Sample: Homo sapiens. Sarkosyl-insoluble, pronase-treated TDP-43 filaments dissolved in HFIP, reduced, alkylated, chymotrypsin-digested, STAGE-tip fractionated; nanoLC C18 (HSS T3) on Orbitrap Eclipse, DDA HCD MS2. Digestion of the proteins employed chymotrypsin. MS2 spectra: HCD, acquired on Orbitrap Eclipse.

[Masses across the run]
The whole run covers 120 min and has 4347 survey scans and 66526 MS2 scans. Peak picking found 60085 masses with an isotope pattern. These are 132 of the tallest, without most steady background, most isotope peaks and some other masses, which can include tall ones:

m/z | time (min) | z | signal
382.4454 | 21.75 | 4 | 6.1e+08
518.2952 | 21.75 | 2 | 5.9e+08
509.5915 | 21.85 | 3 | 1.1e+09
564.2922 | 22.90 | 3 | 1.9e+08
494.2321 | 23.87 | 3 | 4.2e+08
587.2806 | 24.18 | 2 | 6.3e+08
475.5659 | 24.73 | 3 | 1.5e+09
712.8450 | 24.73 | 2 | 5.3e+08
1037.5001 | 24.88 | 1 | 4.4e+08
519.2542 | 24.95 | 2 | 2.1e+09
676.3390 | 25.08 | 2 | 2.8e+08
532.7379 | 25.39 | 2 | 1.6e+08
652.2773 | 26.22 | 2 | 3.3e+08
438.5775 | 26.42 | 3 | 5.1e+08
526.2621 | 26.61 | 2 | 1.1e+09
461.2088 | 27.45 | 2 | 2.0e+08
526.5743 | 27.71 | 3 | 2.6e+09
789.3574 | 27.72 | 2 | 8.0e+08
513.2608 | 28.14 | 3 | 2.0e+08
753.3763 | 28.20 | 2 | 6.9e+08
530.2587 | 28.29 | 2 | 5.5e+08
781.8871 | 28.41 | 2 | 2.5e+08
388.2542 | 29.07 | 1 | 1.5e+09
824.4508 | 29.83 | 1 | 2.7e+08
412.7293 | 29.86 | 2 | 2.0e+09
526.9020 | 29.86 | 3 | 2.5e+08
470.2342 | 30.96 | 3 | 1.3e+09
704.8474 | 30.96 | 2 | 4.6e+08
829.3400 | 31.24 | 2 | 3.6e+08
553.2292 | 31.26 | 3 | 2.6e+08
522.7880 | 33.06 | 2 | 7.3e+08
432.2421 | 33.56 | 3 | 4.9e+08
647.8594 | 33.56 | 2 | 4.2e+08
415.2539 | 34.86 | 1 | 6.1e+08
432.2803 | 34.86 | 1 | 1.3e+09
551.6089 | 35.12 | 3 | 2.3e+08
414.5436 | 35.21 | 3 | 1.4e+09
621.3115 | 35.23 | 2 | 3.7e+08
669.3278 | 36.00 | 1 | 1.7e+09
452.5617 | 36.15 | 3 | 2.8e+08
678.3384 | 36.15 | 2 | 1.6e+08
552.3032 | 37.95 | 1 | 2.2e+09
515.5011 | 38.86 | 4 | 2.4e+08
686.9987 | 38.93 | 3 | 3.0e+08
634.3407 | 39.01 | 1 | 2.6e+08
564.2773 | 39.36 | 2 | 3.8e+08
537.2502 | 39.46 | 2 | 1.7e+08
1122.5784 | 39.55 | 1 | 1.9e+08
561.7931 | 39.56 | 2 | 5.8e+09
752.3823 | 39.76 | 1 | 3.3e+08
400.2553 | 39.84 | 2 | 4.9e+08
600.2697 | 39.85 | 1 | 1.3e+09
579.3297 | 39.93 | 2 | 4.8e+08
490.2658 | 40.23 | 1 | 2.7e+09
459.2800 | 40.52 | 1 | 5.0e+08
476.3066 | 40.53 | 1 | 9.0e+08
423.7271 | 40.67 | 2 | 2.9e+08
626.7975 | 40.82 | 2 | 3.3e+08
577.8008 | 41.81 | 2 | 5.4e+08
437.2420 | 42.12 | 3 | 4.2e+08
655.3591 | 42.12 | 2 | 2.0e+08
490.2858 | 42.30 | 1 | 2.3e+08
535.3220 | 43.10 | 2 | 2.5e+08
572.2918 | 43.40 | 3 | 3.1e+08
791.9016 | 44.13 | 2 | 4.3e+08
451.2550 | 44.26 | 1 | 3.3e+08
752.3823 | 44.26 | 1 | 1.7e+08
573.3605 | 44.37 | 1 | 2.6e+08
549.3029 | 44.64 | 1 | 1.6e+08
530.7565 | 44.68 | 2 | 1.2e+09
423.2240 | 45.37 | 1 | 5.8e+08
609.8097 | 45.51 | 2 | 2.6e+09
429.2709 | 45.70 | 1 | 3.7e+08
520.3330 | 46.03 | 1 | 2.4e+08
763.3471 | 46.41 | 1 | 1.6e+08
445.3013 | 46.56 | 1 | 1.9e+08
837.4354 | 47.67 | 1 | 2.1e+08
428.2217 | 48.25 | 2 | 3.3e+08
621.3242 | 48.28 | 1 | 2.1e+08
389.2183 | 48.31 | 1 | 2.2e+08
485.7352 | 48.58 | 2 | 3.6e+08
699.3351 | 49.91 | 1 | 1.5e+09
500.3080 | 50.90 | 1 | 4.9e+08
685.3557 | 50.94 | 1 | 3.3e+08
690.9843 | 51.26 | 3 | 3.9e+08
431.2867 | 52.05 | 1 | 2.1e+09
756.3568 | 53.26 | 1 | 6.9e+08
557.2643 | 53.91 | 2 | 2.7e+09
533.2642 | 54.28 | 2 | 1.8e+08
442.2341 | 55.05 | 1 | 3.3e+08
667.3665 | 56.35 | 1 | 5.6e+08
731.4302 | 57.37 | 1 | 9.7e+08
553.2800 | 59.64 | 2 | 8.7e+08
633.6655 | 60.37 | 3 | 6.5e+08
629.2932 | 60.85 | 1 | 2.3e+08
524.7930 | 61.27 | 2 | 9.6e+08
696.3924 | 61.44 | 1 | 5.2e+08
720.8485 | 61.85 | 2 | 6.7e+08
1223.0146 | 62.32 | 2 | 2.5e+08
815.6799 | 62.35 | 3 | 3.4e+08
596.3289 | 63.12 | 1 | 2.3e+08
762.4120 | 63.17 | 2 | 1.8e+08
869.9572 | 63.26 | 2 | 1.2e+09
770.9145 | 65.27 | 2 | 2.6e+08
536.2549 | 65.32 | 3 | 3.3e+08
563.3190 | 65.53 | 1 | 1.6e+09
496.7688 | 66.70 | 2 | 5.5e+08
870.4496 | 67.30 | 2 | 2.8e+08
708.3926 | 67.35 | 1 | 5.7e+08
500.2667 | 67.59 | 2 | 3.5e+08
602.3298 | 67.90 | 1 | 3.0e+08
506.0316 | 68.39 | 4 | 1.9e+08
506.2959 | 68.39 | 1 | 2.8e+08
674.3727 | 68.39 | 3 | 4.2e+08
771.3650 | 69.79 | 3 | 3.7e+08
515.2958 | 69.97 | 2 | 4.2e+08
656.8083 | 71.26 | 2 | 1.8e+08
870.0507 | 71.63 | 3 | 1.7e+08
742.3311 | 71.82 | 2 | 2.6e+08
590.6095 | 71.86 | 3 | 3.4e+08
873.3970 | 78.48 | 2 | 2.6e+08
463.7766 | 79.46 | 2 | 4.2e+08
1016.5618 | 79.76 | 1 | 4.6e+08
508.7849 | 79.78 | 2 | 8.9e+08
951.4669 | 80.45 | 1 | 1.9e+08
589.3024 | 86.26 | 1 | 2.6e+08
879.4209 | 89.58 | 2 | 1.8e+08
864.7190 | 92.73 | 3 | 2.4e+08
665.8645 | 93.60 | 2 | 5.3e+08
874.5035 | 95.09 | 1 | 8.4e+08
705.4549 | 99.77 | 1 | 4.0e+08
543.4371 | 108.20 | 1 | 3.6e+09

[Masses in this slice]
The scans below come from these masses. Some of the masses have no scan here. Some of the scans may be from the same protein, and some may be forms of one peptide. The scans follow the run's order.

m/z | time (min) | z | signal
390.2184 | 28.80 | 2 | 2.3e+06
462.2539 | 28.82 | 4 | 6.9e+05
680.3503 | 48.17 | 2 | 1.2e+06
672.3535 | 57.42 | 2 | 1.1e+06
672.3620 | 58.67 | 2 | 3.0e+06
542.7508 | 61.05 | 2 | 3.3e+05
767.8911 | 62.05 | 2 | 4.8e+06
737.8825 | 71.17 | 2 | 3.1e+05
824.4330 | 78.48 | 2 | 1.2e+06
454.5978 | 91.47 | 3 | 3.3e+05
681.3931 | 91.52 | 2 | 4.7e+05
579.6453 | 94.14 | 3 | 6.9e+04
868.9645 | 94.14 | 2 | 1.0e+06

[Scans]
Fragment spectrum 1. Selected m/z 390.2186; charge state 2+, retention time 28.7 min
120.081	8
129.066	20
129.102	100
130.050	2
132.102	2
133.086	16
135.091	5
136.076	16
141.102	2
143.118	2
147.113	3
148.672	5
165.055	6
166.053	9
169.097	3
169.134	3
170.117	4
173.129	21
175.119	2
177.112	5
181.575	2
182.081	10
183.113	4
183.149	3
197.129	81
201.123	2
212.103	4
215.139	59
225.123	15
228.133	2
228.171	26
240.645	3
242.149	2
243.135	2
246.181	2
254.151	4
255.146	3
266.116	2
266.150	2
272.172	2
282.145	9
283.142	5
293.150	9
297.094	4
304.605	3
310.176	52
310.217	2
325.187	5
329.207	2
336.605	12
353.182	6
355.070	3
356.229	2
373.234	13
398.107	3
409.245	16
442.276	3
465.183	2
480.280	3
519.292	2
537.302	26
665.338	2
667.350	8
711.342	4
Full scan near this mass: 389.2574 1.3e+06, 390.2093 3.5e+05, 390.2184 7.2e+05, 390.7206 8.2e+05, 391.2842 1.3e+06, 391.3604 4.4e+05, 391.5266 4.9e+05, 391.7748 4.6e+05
Top candidate: EIGAVKY - confident
Assignments:
136.08 → immonium Y
182.08 → y1
215.14 → a2
225.12 → b2-H2O
228.13 → int(GAV)
240.65 → y4++
242.15 → int(IGA)
243.14 → b2
282.15 → b3-H2O
293.15 → y2-NH3
310.18 → y2
353.18 → b4-H2O
356.23 → int(GAVK)
409.25 → y3
480.28 → y4
537.30 → y5

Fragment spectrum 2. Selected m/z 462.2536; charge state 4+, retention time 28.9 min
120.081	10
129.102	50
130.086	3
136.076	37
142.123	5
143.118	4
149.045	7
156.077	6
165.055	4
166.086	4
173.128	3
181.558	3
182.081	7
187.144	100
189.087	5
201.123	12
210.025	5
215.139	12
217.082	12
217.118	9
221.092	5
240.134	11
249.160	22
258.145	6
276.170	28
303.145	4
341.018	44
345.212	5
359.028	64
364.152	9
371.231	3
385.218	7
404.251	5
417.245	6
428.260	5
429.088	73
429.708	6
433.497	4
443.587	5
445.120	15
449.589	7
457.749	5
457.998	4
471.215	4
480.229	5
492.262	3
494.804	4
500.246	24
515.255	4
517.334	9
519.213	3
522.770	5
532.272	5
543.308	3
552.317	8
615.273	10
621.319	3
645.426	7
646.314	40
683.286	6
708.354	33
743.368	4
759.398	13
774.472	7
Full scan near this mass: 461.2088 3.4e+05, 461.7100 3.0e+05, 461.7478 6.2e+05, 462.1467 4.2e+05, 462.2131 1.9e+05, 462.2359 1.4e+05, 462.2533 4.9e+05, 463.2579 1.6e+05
Top candidate: DLRDDKDTIEKLKEK - confident
Assignments:
129.10 → y1-H2O
130.09 → y1-NH3
201.12 → a2
258.15 → y2-H2O
385.22 → b3
404.25 → y3
433.50 → y14++++
449.59 → y11+++
457.75 → precursor-H2O++++
458.00 → precursor-NH3++++
471.22 → b8-H2O++
480.23 → b8++
494.80 → y8++
500.25 → b4
517.33 → y4
543.31 → y9-H2O++
552.32 → y9++
615.27 → b5
645.43 → y5
743.37 → b6
774.47 → y6

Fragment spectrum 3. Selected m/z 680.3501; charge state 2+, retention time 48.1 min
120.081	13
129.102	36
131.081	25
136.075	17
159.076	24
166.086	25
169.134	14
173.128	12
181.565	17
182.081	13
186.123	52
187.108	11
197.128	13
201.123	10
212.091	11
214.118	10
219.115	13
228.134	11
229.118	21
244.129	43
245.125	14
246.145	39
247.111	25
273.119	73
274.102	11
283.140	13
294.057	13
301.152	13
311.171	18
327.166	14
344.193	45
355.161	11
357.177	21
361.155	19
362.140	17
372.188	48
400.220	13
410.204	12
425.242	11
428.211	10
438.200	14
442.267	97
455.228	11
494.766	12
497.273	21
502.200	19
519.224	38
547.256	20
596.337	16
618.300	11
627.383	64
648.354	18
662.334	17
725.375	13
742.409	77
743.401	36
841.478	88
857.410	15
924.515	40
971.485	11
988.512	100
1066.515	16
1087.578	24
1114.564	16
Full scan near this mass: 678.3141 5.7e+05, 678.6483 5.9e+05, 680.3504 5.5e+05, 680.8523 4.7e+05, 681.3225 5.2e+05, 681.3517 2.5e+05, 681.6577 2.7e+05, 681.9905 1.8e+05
Top candidate: SANVM[Oxidation]VDGKPVNL - confident
Assignments:
131.08 → a2
159.08 → b2
169.13 → int(PV-CO)
186.12 → int(GK)
197.13 → int(PV)
214.12 → int(NV)
219.12 → int(VM[Oxidation]-CO)
228.13 → y2-H2O
229.12 → y2-NH3
245.13 → a3
246.15 → y2
247.11 → int(VM[Oxidation])
273.12 → b3
301.15 → int(DGK)
311.17 → int(PVN)
344.19 → a4
355.16 → b4-NH3
361.16 → int(NVM[Oxidation])
362.14 → int(M[Oxidation]VD)
372.19 → b4
400.22 → int(VDGK)
425.24 → y4-NH3
442.27 → y4
455.23 → b5-CH4SO
502.20 → b5-NH3
519.22 → b5
627.38 → y6
648.35 → precursor-CH4SO++
742.41 → y7
841.48 → y8
924.52 → y9-CH4SO
971.49 → y9-NH3
988.51 → y9
1087.58 → y10
1114.56 → b11

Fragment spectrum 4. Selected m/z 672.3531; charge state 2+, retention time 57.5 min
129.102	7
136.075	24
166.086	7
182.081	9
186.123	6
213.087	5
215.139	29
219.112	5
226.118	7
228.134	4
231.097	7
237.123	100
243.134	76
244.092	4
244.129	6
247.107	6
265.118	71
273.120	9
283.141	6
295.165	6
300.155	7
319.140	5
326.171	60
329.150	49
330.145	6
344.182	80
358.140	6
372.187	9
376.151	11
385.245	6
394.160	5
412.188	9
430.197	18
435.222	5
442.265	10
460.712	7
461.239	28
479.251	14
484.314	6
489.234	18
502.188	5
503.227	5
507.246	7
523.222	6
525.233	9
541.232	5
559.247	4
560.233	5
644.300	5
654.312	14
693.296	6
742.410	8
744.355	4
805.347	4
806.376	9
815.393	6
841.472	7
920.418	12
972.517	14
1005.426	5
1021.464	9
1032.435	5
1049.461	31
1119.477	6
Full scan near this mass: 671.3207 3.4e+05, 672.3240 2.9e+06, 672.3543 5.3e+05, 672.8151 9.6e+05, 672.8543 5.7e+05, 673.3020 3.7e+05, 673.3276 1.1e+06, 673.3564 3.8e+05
Against scan 3, this peptide measures about 15.99 Da lighter. The peaks in common include scan 3's b3, b4, y4, y7 and y8. Moved by the same mass: that scan's b5 to 503.23, y9 to 972.52.
Top candidate: SANVMVDGKPVNL - fairly confident
Assignments:
228.13 → y2-H2O
273.12 → b3
372.19 → b4
442.27 → y4
503.23 → b5
742.41 → y7
841.47 → y8
972.52 → y9

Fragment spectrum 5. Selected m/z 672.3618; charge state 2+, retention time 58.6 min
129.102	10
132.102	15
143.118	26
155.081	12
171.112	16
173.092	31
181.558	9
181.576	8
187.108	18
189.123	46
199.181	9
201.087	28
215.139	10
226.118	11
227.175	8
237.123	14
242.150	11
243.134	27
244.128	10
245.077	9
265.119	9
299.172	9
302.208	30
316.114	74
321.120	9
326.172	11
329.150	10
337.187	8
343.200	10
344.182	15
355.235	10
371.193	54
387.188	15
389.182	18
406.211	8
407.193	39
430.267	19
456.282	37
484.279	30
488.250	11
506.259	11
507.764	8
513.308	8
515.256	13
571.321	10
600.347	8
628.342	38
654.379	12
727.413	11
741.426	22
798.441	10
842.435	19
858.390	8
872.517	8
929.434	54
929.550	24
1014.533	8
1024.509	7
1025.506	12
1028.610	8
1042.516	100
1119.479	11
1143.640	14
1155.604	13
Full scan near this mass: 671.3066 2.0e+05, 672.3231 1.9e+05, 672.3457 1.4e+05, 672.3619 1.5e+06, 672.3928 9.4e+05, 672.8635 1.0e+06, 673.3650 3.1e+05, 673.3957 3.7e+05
Top candidate: AEDVGSNKGAIIGL - confident
Assignments:
132.10 → y1
171.11 → y2-H2O
173.09 → a2
189.12 → y2
199.18 → int(II-CO)
201.09 → b2
226.12 → int(VGS-H2O)
227.18 → int(II)
242.15 → int(GAI)
244.13 → int(VGS)
245.08 → int(ED)
302.21 → y3
316.11 → b3
355.24 → int(GAII)
858.39 → b9
872.52 → y9
929.43 → b10
929.55 → y10
1024.51 → b11-H2O
1028.61 → y11
1042.52 → b11
1143.64 → y12
1155.60 → b12

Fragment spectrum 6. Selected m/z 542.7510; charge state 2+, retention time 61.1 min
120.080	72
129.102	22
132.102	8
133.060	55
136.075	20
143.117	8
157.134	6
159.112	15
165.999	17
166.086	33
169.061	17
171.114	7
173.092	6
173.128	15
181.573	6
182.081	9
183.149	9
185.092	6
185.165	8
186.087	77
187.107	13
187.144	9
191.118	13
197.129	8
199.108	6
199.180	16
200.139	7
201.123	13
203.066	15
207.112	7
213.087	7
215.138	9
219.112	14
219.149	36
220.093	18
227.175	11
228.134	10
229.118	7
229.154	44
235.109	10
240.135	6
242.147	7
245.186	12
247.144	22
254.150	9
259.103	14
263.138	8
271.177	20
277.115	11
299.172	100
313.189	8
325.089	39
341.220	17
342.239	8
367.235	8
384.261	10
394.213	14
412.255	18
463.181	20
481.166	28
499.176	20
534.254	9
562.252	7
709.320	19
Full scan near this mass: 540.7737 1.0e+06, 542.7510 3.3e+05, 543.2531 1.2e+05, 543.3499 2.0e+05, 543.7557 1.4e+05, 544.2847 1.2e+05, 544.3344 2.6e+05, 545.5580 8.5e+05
Top candidate: VFFAEDVGSN - confident
Assignments:
120.08 → immonium F
133.06 → y1
203.07 → y2-NH3
219.15 → a2
220.09 → y2
247.14 → b2
259.10 → y3-H2O
277.12 → y3
394.21 → b3
463.18 → int(FAED)
709.32 → b6

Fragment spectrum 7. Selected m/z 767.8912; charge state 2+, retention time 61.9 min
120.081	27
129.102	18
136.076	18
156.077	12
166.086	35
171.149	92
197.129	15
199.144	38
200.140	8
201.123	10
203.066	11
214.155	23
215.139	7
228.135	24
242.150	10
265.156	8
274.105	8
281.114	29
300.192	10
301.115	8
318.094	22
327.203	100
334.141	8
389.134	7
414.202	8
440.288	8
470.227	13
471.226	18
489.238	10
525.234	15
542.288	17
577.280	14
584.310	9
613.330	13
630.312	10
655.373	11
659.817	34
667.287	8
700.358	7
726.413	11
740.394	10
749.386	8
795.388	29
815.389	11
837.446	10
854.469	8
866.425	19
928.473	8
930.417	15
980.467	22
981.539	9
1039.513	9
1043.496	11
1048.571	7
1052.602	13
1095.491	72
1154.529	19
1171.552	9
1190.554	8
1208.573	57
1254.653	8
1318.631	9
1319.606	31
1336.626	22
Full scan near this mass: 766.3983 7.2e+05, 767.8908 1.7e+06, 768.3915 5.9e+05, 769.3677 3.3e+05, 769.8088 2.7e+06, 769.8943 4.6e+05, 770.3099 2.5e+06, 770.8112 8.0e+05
Top candidate: VVQIDNAKLASDDF - confident
Assignments:
120.08 → immonium F
166.09 → y1
171.15 → a2
199.14 → b2
200.14 → int(AK)
203.07 → int(SD)
214.16 → int(QI-CO)
228.14 → int(VQ)
242.15 → int(QI)
274.11 → int(ASD)
281.11 → y2
301.12 → int(DNA)
318.09 → int(SDD)
327.20 → b3
440.29 → b4
659.82 → y12-H2O++
667.29 → y6
740.39 → b7
795.39 → y7
866.43 → y8
980.47 → y9
1052.60 → b10
1095.49 → y10
1190.55 → y11-H2O
1208.57 → y11
1254.65 → b12
1318.63 → y12-H2O
1319.61 → y12-NH3
1336.63 → y12

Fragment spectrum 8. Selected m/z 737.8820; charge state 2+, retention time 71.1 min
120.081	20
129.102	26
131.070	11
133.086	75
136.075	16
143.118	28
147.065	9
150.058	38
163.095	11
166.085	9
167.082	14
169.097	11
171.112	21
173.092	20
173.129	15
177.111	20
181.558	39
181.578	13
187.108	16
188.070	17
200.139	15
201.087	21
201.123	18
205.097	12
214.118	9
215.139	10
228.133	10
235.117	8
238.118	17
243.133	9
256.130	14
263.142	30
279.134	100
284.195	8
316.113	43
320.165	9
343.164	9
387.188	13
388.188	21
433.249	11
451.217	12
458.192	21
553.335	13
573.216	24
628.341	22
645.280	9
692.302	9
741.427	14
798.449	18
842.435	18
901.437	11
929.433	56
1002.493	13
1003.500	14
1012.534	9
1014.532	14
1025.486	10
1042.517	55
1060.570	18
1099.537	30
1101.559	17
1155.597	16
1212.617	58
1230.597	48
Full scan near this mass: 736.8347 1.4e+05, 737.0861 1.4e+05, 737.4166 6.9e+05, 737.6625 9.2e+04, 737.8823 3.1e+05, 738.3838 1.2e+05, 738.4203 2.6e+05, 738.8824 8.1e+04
Compared with scan 5, the neutral mass is about 131.04 Da heavier. Recurring here: scan 5's b2, b3, b10, b11 and b12. Shifted by that mass: that scan's y1 to 263.14 (y2 here), y2 to 320.17 (y3 here), y3 to 433.25 (y4 here), y10 to 1060.57 (y11 here).
Top candidate: AEDVGSNKGAIIGLM - confident
Assignments:
150.06 → y1
173.09 → a2
201.09 → b2
263.14 → y2
284.20 → int(IIG)
316.11 → b3
320.17 → y3
433.25 → y4
901.44 → a10
929.43 → b10
1025.49 → b11-NH3
1042.52 → b11
1060.57 → y11
1155.60 → b12
1212.62 → b13

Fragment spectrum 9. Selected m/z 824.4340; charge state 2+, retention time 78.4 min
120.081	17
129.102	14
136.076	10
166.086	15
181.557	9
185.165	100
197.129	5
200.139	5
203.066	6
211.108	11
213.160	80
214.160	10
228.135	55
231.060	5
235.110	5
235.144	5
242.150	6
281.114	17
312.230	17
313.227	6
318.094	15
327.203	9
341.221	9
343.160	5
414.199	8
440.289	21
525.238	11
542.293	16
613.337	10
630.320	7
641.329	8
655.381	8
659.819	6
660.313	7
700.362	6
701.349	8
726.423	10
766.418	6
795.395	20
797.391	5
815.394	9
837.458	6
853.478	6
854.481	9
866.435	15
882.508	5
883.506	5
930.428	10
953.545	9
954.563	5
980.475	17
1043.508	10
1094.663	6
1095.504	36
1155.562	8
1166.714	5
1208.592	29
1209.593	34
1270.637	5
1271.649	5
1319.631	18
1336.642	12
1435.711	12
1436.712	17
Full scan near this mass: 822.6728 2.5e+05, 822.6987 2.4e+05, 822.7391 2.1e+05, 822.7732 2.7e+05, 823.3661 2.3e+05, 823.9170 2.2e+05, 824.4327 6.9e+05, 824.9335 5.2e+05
Compared with scan 7, the neutral mass is about 113.09 Da heavier. The peaks in common include scan 7's y1, y2, y7, y8, y9, y10, y11 and y12. Moved by the same mass: that scan's b2 to 312.23 (b3 here), b3 to 440.29 (b4 here), b7 to 853.48 (b8 here).
Top candidate: LVVQIDNAKLASDDF - confident
Assignments:
120.08 → immonium F
166.09 → y1
185.17 → a2
200.14 → int(AK)
203.07 → int(SD)
213.16 → b2
228.14 → int(VQ)
231.06 → int(DD)
242.15 → int(QI)
281.11 → y2
312.23 → b3
313.23 → int(AKL)
318.09 → int(SDD)
327.20 → int(VVQ)
341.22 → int(VQI)
343.16 → int(IDN)
414.20 → int(IDNA)
440.29 → b4
659.82 → y12-H2O++
660.31 → y12-NH3++
795.40 → y7
853.48 → b8
866.44 → y8
980.48 → y9
1094.66 → b10
1095.50 → y10
1208.59 → y11
1209.59 → y11 M+1
1319.63 → y12-NH3
1336.64 → y12
1435.71 → y13
1436.71 → y13 M+1

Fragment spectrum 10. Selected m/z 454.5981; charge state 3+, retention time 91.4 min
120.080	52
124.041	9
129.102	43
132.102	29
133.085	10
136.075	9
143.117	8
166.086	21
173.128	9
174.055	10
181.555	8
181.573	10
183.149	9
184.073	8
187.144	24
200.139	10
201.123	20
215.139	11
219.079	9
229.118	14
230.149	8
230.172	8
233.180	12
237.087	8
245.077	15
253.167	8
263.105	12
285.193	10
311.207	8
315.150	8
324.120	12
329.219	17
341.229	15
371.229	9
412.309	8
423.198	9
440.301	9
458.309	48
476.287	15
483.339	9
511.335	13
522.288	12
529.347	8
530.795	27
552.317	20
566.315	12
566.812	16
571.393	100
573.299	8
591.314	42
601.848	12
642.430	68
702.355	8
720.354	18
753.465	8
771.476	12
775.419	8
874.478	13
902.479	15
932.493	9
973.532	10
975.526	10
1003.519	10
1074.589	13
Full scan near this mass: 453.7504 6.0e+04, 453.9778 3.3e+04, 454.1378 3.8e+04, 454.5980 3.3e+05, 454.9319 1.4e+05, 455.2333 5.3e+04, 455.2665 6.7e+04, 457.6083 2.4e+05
Top candidate: KTVFDEAIRAVL - confident
Assignments:
120.08 → immonium F
132.10 → y1
173.13 → int(TV-CO)
201.12 → int(TV)
230.15 → b2
245.08 → int(DE)
263.11 → int(FD)
311.21 → b3-H2O
329.22 → b3
341.23 → int(AIR)
440.30 → y4-H2O
458.31 → y4
476.29 → b4
522.29 → b9-NH3++
530.80 → b9++
566.32 → b10++
566.81 → b10++ M+1
571.39 → y5
573.30 → b5-H2O
591.31 → b5
642.43 → y6
702.36 → b6-H2O
720.35 → b6
753.47 → y7-H2O
771.48 → y7

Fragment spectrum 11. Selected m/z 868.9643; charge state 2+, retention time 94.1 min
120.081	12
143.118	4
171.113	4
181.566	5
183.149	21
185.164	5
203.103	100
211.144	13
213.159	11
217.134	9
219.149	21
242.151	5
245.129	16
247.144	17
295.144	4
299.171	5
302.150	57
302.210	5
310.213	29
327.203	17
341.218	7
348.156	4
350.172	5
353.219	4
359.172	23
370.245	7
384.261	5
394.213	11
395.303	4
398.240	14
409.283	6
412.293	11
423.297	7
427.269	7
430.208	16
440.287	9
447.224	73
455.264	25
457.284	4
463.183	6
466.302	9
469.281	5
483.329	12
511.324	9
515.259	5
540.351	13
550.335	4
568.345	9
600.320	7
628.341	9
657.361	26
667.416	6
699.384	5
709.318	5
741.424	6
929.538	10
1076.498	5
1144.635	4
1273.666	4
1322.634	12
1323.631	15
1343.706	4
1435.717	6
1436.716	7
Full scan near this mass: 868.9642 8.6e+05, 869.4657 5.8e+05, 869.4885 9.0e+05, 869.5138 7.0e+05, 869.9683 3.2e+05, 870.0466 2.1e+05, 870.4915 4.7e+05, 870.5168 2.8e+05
Against scan 5, this peptide measures about 393.20 Da heavier. Shared peaks include scan 5's y3 and y10. Moved by the same mass: that scan's b3 to 709.32 (b6 here), b10 to 1322.63 (b13 here), b11 to 1435.72 (b14 here).
Top candidate: VFFAEDVGSNKGAIIGL - fairly confident
Assignments:
120.08 → immonium F
171.11 → y2-H2O
219.15 → a2
247.14 → b2
302.21 → y3
394.21 → b3
709.32 → b6
929.54 → y10
1322.63 → b13
1323.63 → b13 M+1
1343.71 → y14
1435.72 → b14
1436.72 → b14 M+1

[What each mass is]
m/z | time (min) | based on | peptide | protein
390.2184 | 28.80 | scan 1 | EIGAVKY | RAC1
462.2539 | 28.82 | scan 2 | DLRDDKDTIEKLKEK | RAC1 (or a close relative)
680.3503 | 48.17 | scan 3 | SANVM[Oxidation]VDGKPVNL | RAC1 (or a close relative)
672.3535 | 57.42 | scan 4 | SANVMVDGKPVNL | RAC1 (or a close relative)
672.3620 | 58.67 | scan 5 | AEDVGSNKGAIIGL | APP
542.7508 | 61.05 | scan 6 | VFFAEDVGSN | APP
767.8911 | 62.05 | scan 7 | VVQIDNAKLASDDF | KRT33A (or a close relative)
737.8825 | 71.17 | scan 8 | AEDVGSNKGAIIGLM | APP
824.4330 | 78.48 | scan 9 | LVVQIDNAKLASDDF | KRT33A (or a close relative)
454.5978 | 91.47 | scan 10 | KTVFDEAIRAVL | RAC1 (or a close relative)
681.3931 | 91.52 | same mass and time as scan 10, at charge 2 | KTVFDEAIRAVL | RAC1 (or a close relative)
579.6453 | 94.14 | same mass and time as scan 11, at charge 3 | VFFAEDVGSNKGAIIGL | APP
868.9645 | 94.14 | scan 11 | VFFAEDVGSNKGAIIGL | APP

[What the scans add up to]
- Scans 1, 2, 3, 4 and 10: 4 peptides of Ras-related C3 botulinum toxin substrate 1 (RAC1, P63000). These scans cover residues 41-53, 118-132, 148-154 and 166-177 of its 192 residues. 3 of the peptides could also come from a close relative.
- Scans 5, 6, 8 and 11: 4 peptides of Amyloid-beta precursor protein (APP, P05067). These scans cover residues 689-706 of its 770 residues.
- Scans 7 and 9: 2 peptides of Keratin, type I cuticular Ha3-I (KRT33A, O76009). These scans cover residues 127-141 of its 404 residues.